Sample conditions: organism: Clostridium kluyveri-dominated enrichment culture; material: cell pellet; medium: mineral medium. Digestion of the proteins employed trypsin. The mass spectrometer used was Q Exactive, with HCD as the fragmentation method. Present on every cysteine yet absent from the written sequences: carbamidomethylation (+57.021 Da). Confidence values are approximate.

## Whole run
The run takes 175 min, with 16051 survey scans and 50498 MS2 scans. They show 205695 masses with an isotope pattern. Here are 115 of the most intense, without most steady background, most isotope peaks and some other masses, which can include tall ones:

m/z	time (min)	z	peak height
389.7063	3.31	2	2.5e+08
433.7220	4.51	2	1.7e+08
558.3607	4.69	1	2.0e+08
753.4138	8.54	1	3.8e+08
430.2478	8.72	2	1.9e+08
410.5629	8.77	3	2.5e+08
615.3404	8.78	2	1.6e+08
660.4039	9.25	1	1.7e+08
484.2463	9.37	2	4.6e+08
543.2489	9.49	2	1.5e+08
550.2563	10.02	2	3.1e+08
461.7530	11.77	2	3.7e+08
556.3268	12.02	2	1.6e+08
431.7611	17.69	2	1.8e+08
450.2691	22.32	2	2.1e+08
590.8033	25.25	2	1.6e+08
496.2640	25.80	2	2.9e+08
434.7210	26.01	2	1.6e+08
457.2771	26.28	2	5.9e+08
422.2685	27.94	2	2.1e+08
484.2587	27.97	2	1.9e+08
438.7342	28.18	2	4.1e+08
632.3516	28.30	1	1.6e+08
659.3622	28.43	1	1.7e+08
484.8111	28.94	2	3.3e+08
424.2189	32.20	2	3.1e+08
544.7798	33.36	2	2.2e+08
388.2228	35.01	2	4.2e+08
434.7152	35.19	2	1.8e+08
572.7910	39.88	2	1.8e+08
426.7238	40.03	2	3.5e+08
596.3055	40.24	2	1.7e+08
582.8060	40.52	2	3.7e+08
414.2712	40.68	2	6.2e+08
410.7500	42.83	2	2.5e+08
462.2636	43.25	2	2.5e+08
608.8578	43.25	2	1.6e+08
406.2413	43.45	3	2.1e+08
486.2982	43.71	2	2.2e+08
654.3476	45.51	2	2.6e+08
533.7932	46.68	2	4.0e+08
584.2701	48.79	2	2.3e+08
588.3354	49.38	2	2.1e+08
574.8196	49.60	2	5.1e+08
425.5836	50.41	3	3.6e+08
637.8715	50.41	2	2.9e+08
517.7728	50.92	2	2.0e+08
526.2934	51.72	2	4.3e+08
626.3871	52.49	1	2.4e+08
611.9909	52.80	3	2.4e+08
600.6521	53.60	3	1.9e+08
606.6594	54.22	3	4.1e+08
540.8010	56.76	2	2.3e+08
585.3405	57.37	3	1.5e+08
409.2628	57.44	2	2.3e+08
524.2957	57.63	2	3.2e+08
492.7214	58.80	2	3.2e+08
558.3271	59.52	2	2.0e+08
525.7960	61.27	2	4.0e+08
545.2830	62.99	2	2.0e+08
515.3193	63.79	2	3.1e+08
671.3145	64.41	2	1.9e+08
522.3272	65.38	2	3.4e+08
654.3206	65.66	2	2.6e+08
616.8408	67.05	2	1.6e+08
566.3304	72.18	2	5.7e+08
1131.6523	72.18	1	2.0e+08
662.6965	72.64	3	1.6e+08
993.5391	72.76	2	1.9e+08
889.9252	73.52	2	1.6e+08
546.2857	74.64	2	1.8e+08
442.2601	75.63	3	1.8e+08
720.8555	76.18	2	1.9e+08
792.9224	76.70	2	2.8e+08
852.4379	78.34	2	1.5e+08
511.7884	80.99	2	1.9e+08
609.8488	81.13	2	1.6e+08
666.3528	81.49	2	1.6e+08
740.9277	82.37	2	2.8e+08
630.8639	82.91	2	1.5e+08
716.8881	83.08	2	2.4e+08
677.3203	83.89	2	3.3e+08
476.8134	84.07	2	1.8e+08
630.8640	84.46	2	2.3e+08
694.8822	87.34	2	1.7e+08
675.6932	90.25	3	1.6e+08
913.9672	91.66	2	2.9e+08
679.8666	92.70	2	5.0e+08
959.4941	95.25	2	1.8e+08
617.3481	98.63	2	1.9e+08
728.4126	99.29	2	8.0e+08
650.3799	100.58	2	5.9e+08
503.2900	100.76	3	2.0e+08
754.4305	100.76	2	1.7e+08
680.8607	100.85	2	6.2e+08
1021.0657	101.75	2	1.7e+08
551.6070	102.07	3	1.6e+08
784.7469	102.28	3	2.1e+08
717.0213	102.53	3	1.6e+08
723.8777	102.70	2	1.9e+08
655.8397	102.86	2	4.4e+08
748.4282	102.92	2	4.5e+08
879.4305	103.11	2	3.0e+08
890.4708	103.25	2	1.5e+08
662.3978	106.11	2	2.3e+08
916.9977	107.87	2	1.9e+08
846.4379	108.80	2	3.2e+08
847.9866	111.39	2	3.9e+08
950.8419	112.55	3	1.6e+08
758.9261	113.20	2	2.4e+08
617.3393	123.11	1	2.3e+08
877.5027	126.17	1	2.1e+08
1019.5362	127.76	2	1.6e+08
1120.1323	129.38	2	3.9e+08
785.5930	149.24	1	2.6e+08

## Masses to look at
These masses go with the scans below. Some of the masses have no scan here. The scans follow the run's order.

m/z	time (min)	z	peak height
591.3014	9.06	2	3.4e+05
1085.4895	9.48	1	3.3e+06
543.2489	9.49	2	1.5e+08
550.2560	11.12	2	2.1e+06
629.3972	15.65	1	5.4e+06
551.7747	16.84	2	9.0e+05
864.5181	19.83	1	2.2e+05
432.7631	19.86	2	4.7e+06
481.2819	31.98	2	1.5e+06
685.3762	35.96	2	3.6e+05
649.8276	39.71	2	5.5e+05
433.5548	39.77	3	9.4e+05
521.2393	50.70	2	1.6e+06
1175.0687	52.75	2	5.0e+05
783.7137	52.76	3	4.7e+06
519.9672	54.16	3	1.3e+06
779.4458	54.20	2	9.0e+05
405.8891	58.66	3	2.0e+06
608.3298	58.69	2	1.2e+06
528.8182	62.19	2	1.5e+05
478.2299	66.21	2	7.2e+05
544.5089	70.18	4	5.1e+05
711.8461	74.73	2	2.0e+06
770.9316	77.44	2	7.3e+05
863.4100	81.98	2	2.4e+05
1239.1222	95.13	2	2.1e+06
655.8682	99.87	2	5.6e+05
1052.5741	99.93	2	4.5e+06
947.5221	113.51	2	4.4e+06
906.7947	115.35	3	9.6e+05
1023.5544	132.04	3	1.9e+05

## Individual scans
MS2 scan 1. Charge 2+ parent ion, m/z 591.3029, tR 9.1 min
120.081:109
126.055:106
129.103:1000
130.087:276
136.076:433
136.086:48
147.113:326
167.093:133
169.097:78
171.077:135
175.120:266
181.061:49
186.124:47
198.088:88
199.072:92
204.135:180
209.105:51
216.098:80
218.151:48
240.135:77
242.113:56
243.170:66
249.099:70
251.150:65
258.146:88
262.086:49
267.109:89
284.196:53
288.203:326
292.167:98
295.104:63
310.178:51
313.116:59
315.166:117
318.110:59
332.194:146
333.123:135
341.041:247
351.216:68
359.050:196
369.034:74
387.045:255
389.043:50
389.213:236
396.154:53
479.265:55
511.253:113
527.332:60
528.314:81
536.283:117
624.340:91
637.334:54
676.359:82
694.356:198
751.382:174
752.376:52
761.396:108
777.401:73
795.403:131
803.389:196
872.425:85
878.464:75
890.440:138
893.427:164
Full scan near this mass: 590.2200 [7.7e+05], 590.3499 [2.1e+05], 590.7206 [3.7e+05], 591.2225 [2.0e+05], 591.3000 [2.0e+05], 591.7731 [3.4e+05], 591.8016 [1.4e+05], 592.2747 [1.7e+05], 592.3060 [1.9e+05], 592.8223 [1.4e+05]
Peptide: YKEHLNSYK
Estimated confidence: near certain, 99%
Fragment ions:
* 129.10 = y1-H2O
* 130.09 = y1-NH3
* 136.08 = imm. Y
* 147.11 = y1
* 292.17 = b2
* 310.18 = y2
* 315.17 = LNS internal
* 511.25 = y4
* 624.34 = y5
* 761.40 = y6
* 872.43 = b7
* 890.44 = y7

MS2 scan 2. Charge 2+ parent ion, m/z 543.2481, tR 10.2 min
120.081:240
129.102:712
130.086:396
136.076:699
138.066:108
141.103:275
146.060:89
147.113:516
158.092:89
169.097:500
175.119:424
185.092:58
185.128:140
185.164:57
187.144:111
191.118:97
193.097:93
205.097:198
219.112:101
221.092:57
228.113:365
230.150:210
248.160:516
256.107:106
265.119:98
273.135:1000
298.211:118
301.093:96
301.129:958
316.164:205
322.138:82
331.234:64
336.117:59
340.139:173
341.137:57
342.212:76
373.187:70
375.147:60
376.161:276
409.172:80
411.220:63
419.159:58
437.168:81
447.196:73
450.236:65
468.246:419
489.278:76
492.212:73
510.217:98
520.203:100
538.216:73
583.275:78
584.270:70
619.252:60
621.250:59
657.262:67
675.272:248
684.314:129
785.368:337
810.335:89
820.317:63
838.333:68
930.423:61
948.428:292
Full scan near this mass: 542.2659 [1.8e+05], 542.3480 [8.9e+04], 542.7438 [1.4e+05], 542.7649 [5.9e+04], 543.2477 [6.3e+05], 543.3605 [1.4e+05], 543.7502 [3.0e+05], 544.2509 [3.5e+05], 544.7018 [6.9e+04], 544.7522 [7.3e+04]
Peptide: HYTTDGYTK
Estimated confidence: near certain, 99%
Fragment ions:
* 129.10 = y1-H2O
* 130.09 = y1-NH3
* 136.08 = imm. Y
* 147.11 = y1
* 193.10 = GY-CO internal
* 221.09 = GY internal
* 230.15 = y2-H2O
* 248.16 = y2
* 265.12 = YT internal
* 273.14 = a2
* 301.13 = b2
* 322.14 = GYT internal
* 336.12 = DGY internal
* 375.15 = TTDG internal
* 411.22 = y3
* 437.17 = TDGY internal
* 450.24 = y4-H2O
* 468.25 = y4
* 583.28 = y5
* 657.26 = b6-H2O
* 675.27 = b6
* 684.31 = y6
* 785.37 = y7
* 810.34 = a7
* 820.32 = b7-H2O
* 838.33 = b7
* 930.42 = y8-H2O
* 948.43 = y8

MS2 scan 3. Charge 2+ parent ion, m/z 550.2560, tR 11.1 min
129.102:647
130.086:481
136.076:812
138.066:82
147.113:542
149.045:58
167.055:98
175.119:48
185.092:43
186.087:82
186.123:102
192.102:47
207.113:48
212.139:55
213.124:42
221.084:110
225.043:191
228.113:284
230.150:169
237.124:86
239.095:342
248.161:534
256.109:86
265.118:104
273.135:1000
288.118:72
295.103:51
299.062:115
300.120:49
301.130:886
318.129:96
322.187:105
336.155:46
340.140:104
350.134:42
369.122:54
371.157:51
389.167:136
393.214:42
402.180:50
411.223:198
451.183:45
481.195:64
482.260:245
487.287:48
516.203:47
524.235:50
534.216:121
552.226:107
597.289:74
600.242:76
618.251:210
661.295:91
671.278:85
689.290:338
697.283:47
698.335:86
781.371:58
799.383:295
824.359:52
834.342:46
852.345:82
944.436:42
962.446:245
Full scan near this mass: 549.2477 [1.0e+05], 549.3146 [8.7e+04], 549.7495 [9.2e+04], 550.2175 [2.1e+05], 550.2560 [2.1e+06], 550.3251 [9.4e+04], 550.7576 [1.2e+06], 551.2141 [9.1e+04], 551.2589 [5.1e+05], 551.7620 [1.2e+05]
Peptide: not identified

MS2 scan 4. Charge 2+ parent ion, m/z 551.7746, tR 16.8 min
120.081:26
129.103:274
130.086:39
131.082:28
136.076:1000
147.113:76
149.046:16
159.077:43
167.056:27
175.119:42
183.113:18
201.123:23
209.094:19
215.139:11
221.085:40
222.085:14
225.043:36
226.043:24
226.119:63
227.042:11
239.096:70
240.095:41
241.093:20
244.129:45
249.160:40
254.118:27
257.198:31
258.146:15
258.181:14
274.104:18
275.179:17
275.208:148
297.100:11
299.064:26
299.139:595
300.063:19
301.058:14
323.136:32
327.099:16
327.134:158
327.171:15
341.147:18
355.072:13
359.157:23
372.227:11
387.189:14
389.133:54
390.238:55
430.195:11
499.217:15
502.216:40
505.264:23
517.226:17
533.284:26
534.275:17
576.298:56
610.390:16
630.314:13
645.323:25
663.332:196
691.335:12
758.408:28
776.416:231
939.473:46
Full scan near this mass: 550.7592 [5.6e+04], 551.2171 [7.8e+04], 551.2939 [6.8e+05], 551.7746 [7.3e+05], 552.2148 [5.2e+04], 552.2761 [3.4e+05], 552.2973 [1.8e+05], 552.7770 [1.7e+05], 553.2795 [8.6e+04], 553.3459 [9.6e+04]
Peptide: YYISADDKK
Estimated confidence: near certain, 99%
Fragment ions:
* 129.10 = y1-H2O
* 130.09 = y1-NH3
* 131.08 = SA-CO internal
* 136.08 = imm. Y
* 147.11 = y1
* 159.08 = SA internal
* 183.11 = IS-H2O internal
* 201.12 = IS internal
* 244.13 = y4-H2O²⁺
* 257.20 = y2-H2O
* 258.18 = y2-NH3
* 274.10 = SAD internal
* 275.21 = y2
* 299.14 = a2
* 327.13 = b2
* 359.16 = DDK internal
* 372.23 = y3-H2O
* 387.19 = ISAD internal
* 389.13 = SADD internal
* 390.24 = y3
* 430.20 = ADDK internal
* 505.26 = y4
* 576.30 = y5
* 645.32 = y6-H2O
* 663.33 = y6
* 758.41 = y7-H2O
* 776.42 = y7
* 939.47 = y8

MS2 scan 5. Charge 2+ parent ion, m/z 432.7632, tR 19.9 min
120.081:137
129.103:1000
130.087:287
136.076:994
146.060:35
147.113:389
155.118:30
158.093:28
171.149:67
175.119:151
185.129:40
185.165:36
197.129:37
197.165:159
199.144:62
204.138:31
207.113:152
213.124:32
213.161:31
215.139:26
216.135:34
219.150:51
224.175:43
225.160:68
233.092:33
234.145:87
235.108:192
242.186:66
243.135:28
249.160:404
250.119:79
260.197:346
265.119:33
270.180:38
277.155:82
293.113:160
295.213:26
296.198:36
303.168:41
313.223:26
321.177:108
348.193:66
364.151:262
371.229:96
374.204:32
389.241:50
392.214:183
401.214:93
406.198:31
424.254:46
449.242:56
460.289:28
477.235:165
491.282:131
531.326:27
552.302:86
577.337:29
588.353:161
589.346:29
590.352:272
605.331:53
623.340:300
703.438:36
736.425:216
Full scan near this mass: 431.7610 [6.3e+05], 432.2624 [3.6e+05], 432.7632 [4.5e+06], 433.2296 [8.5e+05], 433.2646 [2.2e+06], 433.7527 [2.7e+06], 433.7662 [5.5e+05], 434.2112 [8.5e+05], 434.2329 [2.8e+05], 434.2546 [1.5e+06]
Peptide: KLAYEIK
Estimated confidence: near certain, 99%
Fragment ions:
* 129.10 = y1-H2O
* 130.09 = y1-NH3
* 136.08 = imm. Y
* 147.11 = y1
* 224.18 = b2-H2O
* 225.16 = b2-NH3
* 242.19 = b2
* 260.20 = y2
* 295.21 = b3-H2O
* 296.20 = b3-NH3
* 303.17 = b5²⁺
* 313.22 = b3
* 348.19 = LAY internal
* 364.15 = AYE internal
* 371.23 = y3-H2O
* 389.24 = y3
* 406.20 = YEI internal
* 424.25 = precursor-NH3²⁺
* 477.24 = LAYE internal
* 552.30 = y4
* 577.34 = a5
* 605.33 = b5
* 623.34 = y5
* 736.43 = y6
Probably co-isolated: YIVVASSK [z=2] - y2 234.15, b2 277.16, y3 321.18, y4 392.21, y5 491.28, y6 590.35, y7 703.44

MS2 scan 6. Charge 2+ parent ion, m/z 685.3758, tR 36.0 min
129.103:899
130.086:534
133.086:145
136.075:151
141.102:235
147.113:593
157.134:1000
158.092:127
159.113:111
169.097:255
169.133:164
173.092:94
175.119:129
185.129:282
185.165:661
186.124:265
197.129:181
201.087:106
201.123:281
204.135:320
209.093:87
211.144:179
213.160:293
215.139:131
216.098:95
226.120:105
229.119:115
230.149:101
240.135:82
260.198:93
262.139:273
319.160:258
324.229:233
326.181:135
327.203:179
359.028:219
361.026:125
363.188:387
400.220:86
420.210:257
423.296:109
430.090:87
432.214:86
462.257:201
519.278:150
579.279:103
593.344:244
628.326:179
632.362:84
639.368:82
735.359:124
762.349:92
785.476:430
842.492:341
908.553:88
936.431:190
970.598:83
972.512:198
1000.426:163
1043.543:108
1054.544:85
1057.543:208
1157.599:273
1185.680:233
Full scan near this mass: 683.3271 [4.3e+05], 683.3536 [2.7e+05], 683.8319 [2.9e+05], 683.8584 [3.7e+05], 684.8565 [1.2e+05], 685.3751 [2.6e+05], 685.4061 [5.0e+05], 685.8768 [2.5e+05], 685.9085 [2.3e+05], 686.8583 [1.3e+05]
Peptide: IVNANNNQELLK
Estimated confidence: very likely, 90%
Fragment ions:
* 129.10 = y1-H2O
* 130.09 = y1-NH3
* 147.11 = y1
* 185.17 = a2
* 213.16 = b2
* 260.20 = y2
* 327.20 = b3
* 972.51 = y8
* 1043.54 = y9
* 1157.60 = y10

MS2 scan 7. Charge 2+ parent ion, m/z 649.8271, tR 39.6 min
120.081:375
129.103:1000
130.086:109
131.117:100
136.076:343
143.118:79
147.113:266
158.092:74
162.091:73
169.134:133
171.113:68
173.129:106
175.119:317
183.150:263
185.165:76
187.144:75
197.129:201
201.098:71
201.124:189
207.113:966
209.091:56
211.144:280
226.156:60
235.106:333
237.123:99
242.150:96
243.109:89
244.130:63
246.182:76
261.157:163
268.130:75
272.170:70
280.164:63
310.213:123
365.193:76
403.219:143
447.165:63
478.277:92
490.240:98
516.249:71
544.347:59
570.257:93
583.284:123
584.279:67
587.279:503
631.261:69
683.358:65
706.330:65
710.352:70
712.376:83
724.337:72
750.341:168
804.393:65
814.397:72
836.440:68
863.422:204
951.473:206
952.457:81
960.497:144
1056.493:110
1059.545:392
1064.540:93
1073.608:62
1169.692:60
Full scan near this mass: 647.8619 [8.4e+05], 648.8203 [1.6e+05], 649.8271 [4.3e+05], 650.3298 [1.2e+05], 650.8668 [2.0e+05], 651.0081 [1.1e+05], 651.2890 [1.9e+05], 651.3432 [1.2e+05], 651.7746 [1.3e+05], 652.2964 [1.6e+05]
Peptide: SFLGGIHPNDNK
Estimated confidence: very likely, 85%
Fragment ions:
* 120.08 = imm. F
* 129.10 = y1-H2O
* 130.09 = y1-NH3
* 147.11 = y1
* 207.11 = a2
* 235.11 = b2
* 244.13 = y2-NH3
* 261.16 = y2
* 365.19 = GGIH internal
* 570.26 = y5-NH3
* 587.28 = y5
* 706.33 = y6-H2O
* 712.38 = b7
* 724.34 = y6
* 951.47 = y9
* 1064.54 = y10

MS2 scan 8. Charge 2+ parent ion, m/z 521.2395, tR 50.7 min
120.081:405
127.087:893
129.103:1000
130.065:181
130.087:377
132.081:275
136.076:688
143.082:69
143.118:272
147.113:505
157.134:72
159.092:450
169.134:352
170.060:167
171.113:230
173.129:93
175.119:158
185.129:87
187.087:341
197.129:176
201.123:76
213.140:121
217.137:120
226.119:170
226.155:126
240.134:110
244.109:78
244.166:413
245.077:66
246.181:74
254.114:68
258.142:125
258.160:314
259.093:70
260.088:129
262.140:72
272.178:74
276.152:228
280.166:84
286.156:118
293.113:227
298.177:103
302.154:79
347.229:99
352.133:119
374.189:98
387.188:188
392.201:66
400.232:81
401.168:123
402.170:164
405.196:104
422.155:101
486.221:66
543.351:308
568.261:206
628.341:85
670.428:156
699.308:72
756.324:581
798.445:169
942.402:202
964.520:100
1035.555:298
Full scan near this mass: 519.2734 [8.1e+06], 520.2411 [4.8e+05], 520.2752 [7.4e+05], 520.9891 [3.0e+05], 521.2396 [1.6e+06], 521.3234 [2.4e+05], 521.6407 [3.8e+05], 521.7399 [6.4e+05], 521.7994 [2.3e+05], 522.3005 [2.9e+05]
Peptide: VWGMYEEK
Estimated confidence: near certain, 99%
Fragment ions:
* 129.10 = y1-H2O
* 130.09 = y1-NH3
* 136.08 = imm. Y
* 147.11 = y1
* 159.09 = imm. W
* 258.14 = y2-H2O
* 258.16 = a2
* 276.15 = y2
* 286.16 = b2
* 352.13 = GMY internal
* 387.19 = y3-H2O
* 405.20 = y3
* 422.16 = YEE internal
* 568.26 = y4
* 699.31 = y5
* 756.32 = y6
* 942.40 = y7

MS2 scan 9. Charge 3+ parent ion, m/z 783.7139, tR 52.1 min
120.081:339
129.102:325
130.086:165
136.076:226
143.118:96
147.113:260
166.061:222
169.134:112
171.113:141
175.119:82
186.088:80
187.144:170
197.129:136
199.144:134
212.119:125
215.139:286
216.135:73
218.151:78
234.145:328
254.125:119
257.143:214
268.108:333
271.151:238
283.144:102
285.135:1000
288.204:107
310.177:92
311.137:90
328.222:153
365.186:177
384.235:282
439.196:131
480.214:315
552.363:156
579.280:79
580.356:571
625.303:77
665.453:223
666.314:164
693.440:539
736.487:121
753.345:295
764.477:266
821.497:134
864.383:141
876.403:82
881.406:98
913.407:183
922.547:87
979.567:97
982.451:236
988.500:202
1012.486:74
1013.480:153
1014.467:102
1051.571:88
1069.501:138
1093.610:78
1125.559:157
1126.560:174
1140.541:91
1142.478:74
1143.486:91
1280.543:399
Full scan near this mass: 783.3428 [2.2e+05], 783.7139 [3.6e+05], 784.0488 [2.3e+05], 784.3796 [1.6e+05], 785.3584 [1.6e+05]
Peptide: NRIPVIAGTGNNCTQSSVDMSK
Estimated confidence: near certain, 99%
Fragment ions:
* 129.10 = y1-H2O
* 130.09 = y1-NH3
* 147.11 = y1
* 169.13 = PV-CO internal
* 197.13 = PV internal
* 216.14 = y2-H2O
* 234.15 = y2
* 254.13 = b2-NH3
* 271.15 = b2
* 365.19 = y3
* 384.24 = b3
* 480.21 = y4
* 552.36 = a5
* 579.28 = y5
* 580.36 = b5
* 666.31 = y6
* 693.44 = b6
* 736.49 = a7
* 753.35 = y7
* 764.48 = b7
* 821.50 = b8
* 864.38 = y8-NH3
* 881.41 = y8
* 922.55 = b9
* 979.57 = b10
* 982.45 = y9
* 1093.61 = b11
* 1142.48 = y10
* 1143.49 = y10 isotope

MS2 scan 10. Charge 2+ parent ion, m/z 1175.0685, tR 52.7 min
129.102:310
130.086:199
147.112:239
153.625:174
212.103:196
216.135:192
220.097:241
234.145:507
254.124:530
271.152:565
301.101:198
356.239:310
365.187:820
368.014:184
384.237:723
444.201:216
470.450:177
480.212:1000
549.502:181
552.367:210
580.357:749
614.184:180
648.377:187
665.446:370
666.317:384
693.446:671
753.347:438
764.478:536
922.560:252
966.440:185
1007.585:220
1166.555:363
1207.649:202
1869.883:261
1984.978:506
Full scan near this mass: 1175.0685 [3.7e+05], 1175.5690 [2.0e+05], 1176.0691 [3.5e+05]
The same neutral mass as scan 9, at another charge. Shared peaks include that scan's b7, b9, y1, y2, y3, y4, y6 and y7.
Peptide: NRIPVIAGTGNNCTQSSVDMSK
Estimated confidence: near certain, 99%
Fragment ions:
* 129.10 = y1-H2O
* 130.09 = y1-NH3
* 147.11 = y1
* 216.14 = y2-H2O
* 234.15 = y2
* 254.12 = b2-NH3
* 271.15 = b2
* 356.24 = a3
* 365.19 = y3
* 384.24 = b3
* 480.21 = y4
* 552.37 = a5
* 580.36 = b5
* 665.45 = a6
* 666.32 = y6
* 693.45 = b6
* 753.35 = y7
* 764.48 = b7
* 922.56 = b9
* 1166.56 = precursor-NH3²⁺
* 1207.65 = b12
* 1984.98 = b19

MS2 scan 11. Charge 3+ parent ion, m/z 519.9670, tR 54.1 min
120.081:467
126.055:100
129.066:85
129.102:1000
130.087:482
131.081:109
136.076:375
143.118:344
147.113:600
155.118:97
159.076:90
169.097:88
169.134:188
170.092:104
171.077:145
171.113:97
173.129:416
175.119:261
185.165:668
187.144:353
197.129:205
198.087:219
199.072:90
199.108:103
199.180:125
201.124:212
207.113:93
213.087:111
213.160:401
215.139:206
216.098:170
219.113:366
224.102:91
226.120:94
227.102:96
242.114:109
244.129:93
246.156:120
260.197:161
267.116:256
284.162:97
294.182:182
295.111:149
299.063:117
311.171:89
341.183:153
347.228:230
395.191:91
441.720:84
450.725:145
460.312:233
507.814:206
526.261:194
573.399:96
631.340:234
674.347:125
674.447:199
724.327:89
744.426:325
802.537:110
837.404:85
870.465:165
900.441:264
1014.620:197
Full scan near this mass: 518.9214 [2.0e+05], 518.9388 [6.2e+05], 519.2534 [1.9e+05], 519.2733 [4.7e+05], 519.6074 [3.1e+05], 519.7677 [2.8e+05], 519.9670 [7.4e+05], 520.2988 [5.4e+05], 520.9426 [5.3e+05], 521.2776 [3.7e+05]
Peptide: QSITNPDKTIISIK
Estimated confidence: near certain, 99%
Fragment ions:
* 129.10 = y1-H2O
* 130.09 = y1-NH3
* 147.11 = y1
* 198.09 = b2-H2O
* 199.07 = b2-NH3
* 216.10 = b2
* 260.20 = y2
* 311.17 = b3-H2O
* 341.18 = PDK internal
* 347.23 = y3
* 460.31 = y4
* 507.81 = y9²⁺
* 526.26 = b5-H2O
* 573.40 = y5
* 674.45 = y6
* 802.54 = y7
* 1014.62 = y9

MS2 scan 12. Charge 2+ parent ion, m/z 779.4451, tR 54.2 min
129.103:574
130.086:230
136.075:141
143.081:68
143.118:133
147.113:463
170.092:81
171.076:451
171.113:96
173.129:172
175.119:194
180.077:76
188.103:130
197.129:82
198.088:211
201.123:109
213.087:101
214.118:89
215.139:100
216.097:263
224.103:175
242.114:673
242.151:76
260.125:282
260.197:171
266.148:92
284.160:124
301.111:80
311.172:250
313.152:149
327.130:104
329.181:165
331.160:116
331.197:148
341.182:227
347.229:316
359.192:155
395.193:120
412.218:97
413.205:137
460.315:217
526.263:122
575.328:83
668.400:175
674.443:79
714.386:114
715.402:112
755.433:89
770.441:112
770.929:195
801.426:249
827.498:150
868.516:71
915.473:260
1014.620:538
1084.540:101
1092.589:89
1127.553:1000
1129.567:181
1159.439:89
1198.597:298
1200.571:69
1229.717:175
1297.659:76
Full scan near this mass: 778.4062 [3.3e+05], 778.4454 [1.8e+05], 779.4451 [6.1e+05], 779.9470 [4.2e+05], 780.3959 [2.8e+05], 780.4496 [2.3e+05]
Same neutral mass as scan 11, at another charge and at about the same time. The peaks in common include that scan's b2, y1, y2, y3, y4, y6 and y9.
Peptide: QSITNPDKTIISIK
Estimated confidence: near certain, 99%
Fragment ions:
* 129.10 = y1-H2O
* 130.09 = y1-NH3
* 147.11 = y1
* 188.10 = a2
* 198.09 = b2-H2O
* 216.10 = b2
* 260.20 = y2
* 311.17 = b3-H2O
* 313.15 = TNP internal
* 327.13 = NPD internal
* 329.18 = b3
* 341.18 = PDK internal
* 347.23 = y3
* 412.22 = b4-H2O
* 413.21 = b4-NH3
* 460.32 = y4
* 526.26 = b5-H2O
* 668.40 = PDKTII internal
* 674.44 = y6
* 770.44 = precursor-H2O²⁺
* 770.93 = precursor-NH3²⁺
* 1014.62 = y9
* 1229.72 = y11

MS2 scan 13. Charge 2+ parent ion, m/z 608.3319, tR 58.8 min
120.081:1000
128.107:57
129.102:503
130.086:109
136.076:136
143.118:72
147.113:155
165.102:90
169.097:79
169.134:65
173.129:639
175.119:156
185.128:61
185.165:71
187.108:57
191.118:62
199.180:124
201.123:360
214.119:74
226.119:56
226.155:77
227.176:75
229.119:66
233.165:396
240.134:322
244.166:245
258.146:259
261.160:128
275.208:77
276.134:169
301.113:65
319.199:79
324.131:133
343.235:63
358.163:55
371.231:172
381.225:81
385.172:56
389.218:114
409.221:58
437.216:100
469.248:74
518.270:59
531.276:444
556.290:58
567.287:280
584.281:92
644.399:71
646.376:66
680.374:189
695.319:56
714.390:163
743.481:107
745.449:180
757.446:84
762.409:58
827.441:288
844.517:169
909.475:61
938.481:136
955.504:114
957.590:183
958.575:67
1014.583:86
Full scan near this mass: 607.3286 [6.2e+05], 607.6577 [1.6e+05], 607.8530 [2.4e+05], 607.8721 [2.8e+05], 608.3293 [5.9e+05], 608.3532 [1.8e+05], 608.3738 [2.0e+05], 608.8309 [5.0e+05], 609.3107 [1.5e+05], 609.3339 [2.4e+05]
Peptide: LFQFIGEHPK
Estimated confidence: near certain, 99%
Fragment ions:
* 120.08 = imm. F
* 129.10 = y1-H2O
* 130.09 = y1-NH3
* 147.11 = y1
* 226.16 = y2-H2O
* 233.17 = a2
* 244.17 = y2
* 261.16 = b2
* 324.13 = GEH internal
* 381.23 = y3
* 389.22 = b3
* 437.22 = IGEH internal
* 469.25 = y8-H2O²⁺
* 518.27 = b4-H2O
* 567.29 = y5
* 680.37 = y6
* 827.44 = y7
* 938.48 = y8-NH3
* 955.50 = y8

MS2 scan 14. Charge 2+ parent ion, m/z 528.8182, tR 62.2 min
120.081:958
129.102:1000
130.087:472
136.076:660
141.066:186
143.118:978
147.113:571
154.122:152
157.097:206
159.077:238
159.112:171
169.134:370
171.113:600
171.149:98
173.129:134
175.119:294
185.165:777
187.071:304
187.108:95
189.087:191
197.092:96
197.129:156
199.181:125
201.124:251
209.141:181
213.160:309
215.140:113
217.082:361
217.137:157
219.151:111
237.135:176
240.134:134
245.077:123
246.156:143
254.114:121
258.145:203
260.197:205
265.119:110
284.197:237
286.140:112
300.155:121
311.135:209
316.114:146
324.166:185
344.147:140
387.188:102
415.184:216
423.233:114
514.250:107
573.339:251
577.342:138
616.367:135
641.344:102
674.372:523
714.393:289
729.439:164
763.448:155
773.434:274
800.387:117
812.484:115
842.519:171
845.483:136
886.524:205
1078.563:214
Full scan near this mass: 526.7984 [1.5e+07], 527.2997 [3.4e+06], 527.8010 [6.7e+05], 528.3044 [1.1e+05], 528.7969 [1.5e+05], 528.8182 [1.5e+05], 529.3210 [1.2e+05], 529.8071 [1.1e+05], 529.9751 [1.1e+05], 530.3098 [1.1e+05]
Peptide: AVLVADEVLK
Estimated confidence: near certain, 98%
Fragment ions:
* 129.10 = y1-H2O
* 130.09 = y1-NH3
* 143.12 = a2
* 147.11 = y1
* 171.11 = b2
* 260.20 = y2
* 284.20 = b3
* 286.14 = VAD internal
* 316.11 = ADE internal
* 344.15 = DEV internal
* 415.18 = VADE internal
* 674.37 = y6
* 773.43 = y7
* 886.52 = y8

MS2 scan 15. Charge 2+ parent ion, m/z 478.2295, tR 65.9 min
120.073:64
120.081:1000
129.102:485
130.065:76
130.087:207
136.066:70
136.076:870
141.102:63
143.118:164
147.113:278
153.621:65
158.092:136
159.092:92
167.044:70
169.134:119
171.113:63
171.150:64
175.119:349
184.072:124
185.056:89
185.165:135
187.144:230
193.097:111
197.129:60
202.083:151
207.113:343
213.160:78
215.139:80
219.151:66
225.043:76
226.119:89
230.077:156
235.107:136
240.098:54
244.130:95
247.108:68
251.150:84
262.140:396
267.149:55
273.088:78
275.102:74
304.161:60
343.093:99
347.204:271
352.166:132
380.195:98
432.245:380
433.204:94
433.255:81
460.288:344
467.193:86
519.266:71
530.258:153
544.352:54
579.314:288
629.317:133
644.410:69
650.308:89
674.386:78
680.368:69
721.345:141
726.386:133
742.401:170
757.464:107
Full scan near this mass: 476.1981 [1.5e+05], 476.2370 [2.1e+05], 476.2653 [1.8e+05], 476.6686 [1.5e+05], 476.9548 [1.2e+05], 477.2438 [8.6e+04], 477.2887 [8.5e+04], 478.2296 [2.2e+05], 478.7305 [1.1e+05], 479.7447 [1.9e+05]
Peptide: NDFFGIDK
Estimated confidence: near certain, 98%
Fragment ions:
* 120.08 = imm. F
* 129.10 = y1-H2O
* 130.09 = y1-NH3
* 147.11 = y1
* 202.08 = a2
* 230.08 = b2
* 244.13 = y2-H2O
* 262.14 = y2
* 352.17 = FFG internal
* 432.25 = y4
* 467.19 = DFFG internal
* 579.31 = y5
* 726.39 = y6

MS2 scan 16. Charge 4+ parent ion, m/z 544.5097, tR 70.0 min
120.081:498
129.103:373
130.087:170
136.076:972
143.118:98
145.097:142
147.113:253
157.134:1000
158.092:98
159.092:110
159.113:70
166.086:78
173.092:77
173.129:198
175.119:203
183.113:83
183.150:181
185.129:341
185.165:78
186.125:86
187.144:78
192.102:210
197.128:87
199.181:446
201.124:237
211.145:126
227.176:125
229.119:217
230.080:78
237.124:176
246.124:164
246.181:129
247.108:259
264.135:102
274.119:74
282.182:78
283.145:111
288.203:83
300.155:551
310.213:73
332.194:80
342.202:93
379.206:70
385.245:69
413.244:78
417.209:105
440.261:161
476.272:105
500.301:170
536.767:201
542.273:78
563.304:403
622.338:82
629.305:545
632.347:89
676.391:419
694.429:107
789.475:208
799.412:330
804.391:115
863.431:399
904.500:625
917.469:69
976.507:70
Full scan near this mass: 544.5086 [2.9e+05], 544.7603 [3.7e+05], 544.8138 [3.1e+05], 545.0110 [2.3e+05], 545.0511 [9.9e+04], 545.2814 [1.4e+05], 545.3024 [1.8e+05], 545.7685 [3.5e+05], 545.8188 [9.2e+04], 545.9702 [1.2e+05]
Peptide: no peptide assigned

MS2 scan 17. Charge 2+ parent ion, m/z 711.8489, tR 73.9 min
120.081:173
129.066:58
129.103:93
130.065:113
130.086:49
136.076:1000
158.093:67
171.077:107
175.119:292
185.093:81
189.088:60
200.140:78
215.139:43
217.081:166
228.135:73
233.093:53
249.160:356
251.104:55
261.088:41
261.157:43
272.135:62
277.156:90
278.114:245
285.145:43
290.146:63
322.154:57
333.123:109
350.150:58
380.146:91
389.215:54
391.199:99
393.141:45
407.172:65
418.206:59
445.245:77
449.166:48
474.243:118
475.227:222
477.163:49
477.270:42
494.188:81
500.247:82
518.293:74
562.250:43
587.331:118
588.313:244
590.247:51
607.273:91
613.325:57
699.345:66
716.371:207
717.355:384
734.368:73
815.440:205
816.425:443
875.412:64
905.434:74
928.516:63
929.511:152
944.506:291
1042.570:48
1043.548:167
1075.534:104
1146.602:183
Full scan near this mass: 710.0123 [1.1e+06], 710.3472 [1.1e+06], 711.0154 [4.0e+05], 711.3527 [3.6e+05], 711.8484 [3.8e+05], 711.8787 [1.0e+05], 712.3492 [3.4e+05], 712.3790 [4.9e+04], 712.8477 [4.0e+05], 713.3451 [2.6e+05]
Peptide: TDYNLVELGGAN(deam)R
Estimated confidence: near certain, 98%
Fragment ions:
* 129.07 = GA internal
* 136.08 = imm. Y
* 158.09 = y1-NH3
* 175.12 = y1
* 189.09 = a2
* 200.14 = NL-CO internal
* 217.08 = b2
* 228.14 = NL internal
* 272.14 = y2-H2O
* 278.11 = YN internal
* 290.15 = y2
* 380.15 = b3
* 391.20 = YNL internal
* 393.14 = DYN internal
* 418.21 = y4
* 475.23 = y5
* 477.16 = b4-NH3
* 494.19 = b4
* 588.31 = y6
* 590.25 = b5-NH3
* 607.27 = b5
* 699.35 = y7-H2O
* 717.36 = y7
* 816.43 = y8
* 929.51 = y9
* 1043.55 = y10

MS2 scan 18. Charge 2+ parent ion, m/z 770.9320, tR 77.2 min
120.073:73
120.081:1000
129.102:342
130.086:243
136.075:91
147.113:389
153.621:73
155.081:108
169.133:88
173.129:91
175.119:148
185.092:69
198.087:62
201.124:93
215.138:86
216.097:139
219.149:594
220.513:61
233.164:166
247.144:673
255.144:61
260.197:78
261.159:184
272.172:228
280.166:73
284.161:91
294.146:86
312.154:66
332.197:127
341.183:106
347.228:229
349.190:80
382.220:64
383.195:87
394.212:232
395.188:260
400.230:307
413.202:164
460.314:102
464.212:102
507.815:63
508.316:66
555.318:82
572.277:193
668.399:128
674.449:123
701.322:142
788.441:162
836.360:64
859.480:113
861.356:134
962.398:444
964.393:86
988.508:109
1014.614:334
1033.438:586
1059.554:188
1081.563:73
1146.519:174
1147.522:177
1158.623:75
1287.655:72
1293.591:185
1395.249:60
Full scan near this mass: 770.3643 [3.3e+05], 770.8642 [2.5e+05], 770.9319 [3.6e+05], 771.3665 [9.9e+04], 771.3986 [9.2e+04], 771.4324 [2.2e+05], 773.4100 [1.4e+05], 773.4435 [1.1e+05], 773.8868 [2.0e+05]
Compared with scan 12, the neutral mass is about 17.03 Da lighter. The peaks in common include scan 12's y1, y2, y3, y4, y6 and y9. Moved by the same mass: that scan's b3 to 312.15.
Peptide: (pyro)-QSITNPDKTIISIK
Estimated confidence: near certain, 99%
Fragment ions:
* 129.10 = y1-H2O
* 130.09 = y1-NH3
* 147.11 = y1
* 260.20 = y2
* 284.16 = a3
* 294.15 = b3-H2O
* 312.15 = b3
* 341.18 = PDK internal
* 347.23 = y3
* 395.19 = b4-H2O
* 413.20 = b4
* 460.31 = y4
* 507.82 = y9²⁺
* 508.32 = y9²⁺ isotope
* 668.40 = PDKTII internal
* 674.45 = y6
* 1014.61 = y9
* 1081.56 = b10

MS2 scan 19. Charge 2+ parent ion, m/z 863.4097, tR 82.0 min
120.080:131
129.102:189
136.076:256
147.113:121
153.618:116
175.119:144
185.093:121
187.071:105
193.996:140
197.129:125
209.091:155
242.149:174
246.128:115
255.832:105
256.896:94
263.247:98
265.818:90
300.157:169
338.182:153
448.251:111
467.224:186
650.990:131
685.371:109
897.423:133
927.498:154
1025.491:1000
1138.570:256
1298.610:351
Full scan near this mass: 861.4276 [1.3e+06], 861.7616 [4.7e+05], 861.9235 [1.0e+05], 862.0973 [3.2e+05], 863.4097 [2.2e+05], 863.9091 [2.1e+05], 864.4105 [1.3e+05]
Peptide: GEIQCIGATTIDEYR
Estimated confidence: near certain, 99%
Fragment ions:
* 136.08 = imm. Y
* 175.12 = y1
* 187.07 = b2
* 242.15 = IQ internal
* 300.16 = b3
* 338.18 = y2
* 467.22 = y3
* 897.42 = y7
* 1025.49 = y9
* 1138.57 = y10
* 1298.61 = y11

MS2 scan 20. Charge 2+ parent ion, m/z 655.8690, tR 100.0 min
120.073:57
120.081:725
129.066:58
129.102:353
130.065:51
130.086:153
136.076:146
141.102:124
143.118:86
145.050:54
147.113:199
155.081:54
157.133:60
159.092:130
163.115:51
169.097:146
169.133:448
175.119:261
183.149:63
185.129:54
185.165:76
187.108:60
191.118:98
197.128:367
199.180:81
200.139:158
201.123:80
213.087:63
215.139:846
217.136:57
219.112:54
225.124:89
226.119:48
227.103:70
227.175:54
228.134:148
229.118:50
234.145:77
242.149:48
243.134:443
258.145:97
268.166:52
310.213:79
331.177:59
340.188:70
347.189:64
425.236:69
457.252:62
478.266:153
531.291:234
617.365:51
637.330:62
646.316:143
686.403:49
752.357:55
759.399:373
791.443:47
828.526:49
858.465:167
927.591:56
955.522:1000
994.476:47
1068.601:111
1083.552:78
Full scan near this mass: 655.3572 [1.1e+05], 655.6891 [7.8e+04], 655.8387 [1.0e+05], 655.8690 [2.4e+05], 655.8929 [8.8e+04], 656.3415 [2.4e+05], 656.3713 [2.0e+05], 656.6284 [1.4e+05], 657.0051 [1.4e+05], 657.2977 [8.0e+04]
Peptide: EILPVLDNLER
Estimated confidence: near certain, 99%
Fragment ions:
* 169.13 = PV-CO internal
* 175.12 = y1
* 197.13 = PV internal
* 199.18 = IL-CO internal
* 200.14 = NL-CO internal
* 201.12 = LD-CO internal
* 215.14 = a2
* 225.12 = b2-H2O
* 227.18 = IL internal
* 228.13 = NL internal
* 229.12 = LD internal
* 243.13 = b2
* 310.21 = LPV internal
* 425.24 = PVLD internal
* 478.27 = y8²⁺
* 531.29 = y4
* 646.32 = y5
* 759.40 = y6
* 858.47 = y7
* 955.52 = y8
* 1068.60 = y9

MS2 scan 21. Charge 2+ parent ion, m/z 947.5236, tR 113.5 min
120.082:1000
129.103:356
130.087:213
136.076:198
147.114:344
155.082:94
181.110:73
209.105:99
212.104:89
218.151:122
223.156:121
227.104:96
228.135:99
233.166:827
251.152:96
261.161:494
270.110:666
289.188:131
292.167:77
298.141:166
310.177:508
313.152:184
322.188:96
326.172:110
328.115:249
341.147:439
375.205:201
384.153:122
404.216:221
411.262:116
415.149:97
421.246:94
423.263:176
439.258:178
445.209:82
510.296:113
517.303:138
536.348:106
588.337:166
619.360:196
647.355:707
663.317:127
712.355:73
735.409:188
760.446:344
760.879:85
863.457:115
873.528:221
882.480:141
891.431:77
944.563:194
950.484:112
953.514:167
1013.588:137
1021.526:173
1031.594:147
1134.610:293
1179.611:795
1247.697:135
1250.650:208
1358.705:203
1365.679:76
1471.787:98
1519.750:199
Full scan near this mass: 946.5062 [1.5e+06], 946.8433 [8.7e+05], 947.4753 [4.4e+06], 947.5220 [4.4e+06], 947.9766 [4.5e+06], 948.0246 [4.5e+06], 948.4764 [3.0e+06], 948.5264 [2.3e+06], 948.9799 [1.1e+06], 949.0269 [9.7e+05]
Peptide: (pyro)-QITIAHIIASPDDIIYK
Estimated confidence: near certain, 99%
Fragment ions:
* 129.10 = y1-H2O
* 130.09 = y1-NH3
* 136.08 = imm. Y
* 147.11 = y1
* 292.17 = y2-H2O
* 310.18 = y2
* 322.19 = IAH internal
* 326.17 = b3
* 328.12 = PDD internal
* 411.26 = a4
* 415.15 = SPDD internal
* 421.25 = b4-H2O
* 423.26 = y3
* 439.26 = b4
* 510.30 = b5
* 536.35 = y4
* 619.36 = a6
* 647.36 = b6
* 760.45 = b7
* 863.46 = y7
* 873.53 = b8
* 944.56 = b9
* 950.48 = y8
* 1013.59 = b10-H2O
* 1021.53 = y9
* 1031.59 = b10
* 1134.61 = y10
* 1247.70 = y11
* 1358.71 = b13
* 1471.79 = b14

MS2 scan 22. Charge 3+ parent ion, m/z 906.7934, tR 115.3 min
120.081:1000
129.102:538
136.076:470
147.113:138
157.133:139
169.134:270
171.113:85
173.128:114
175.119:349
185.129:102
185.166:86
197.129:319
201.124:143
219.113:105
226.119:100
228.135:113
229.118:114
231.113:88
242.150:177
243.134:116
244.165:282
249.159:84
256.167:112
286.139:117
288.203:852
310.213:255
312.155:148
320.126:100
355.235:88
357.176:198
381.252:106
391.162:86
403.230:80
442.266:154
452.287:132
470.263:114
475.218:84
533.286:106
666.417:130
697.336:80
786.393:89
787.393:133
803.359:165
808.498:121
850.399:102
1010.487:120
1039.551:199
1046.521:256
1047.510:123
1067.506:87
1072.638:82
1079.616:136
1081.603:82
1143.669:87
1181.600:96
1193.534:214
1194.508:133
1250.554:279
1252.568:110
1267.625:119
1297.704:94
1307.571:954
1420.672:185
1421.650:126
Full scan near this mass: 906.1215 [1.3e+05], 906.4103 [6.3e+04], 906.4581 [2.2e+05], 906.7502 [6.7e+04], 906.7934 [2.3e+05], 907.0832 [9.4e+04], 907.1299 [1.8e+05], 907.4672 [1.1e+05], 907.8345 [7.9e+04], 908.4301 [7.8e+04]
Peptide: AGLDIIAITDHDTISGIDSALYQGEK with an M+2 precursor
Estimated confidence: likely, 70%
Fragment ions:
* 129.10 = y1-H2O
* 136.08 = imm. Y
* 147.11 = y1
* 242.15 = b3
* 357.18 = b4
* 442.27 = a5
* 470.26 = b5
* 1010.49 = y9
* 1067.51 = y20²⁺
* 1267.63 = y12

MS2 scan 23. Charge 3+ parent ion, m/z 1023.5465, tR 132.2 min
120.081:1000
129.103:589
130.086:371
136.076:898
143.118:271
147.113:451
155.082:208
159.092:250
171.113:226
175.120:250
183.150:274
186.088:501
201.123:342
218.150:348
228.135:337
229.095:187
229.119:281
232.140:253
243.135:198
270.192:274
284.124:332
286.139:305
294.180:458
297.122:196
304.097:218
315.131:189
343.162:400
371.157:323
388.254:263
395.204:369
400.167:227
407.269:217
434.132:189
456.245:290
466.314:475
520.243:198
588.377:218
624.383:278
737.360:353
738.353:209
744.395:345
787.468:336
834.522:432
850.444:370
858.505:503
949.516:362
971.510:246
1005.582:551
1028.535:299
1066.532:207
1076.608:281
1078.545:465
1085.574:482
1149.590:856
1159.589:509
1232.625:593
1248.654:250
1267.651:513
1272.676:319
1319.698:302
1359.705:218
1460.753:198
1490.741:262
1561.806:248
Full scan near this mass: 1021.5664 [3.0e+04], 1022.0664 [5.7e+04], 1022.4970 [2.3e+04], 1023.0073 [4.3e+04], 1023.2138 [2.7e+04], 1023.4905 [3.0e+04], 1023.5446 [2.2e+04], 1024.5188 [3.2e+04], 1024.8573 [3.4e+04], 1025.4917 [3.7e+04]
Peptide: RLPVTGPICSADLGGLDIFNNISSYLFK with an M+1 precursor
Estimated confidence: very likely, 90%
Fragment ions:
* 120.08 = imm. F
* 129.10 = y1-H2O
* 130.09 = y1-NH3
* 136.08 = imm. Y
* 147.11 = y1
* 175.12 = b3-H2O²⁺
* 228.14 = LGG internal
* 270.19 = b2
* 286.14 = DLG internal
* 294.18 = y2
* 343.16 = DLGG internal
* 407.27 = y3
* 434.13 = CSAD internal
* 466.31 = b4
* 624.38 = b6
* 744.40 = y6
* 834.52 = b8
* 971.51 = y8
* 1028.54 = y19-H2O²⁺
* 1085.57 = y9
* 1232.63 = y10
* 1267.65 = b12
* 1460.75 = y12

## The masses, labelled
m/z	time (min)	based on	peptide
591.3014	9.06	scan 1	YKEHLNSYK
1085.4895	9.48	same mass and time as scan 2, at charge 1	HYTTDGYTK
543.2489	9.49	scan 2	HYTTDGYTK
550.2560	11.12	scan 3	unknown
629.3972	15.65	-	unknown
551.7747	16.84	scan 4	YYISADDKK
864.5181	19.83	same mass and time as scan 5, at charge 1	KLAYEIK
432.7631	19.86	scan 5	KLAYEIK
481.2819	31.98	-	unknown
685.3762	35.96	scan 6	IVNANNNQELLK
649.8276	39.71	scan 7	SFLGGIHPNDNK
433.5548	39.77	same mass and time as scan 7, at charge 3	SFLGGIHPNDNK
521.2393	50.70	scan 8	VWGMYEEK
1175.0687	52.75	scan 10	NRIPVIAGTGNNCTQSSVDMSK
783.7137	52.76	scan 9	NRIPVIAGTGNNCTQSSVDMSK
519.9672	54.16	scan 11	QSITNPDKTIISIK
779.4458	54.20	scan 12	QSITNPDKTIISIK
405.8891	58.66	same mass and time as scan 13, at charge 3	LFQFIGEHPK
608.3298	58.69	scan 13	LFQFIGEHPK
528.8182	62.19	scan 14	AVLVADEVLK
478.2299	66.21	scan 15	NDFFGIDK
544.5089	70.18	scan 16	unknown
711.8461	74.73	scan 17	TDYNLVELGGAN(deam)R
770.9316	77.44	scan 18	(pyro)-QSITNPDKTIISIK
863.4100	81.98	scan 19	GEIQCIGATTIDEYR
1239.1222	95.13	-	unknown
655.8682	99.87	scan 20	EILPVLDNLER
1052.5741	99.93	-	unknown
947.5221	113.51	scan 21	(pyro)-QITIAHIIASPDDIIYK
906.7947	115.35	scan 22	AGLDIIAITDHDTISGIDSALYQGEK with an M+2 precursor (uncertain)
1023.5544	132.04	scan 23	RLPVTGPICSADLGGLDIFNNISSYLFK with an M+1 precursor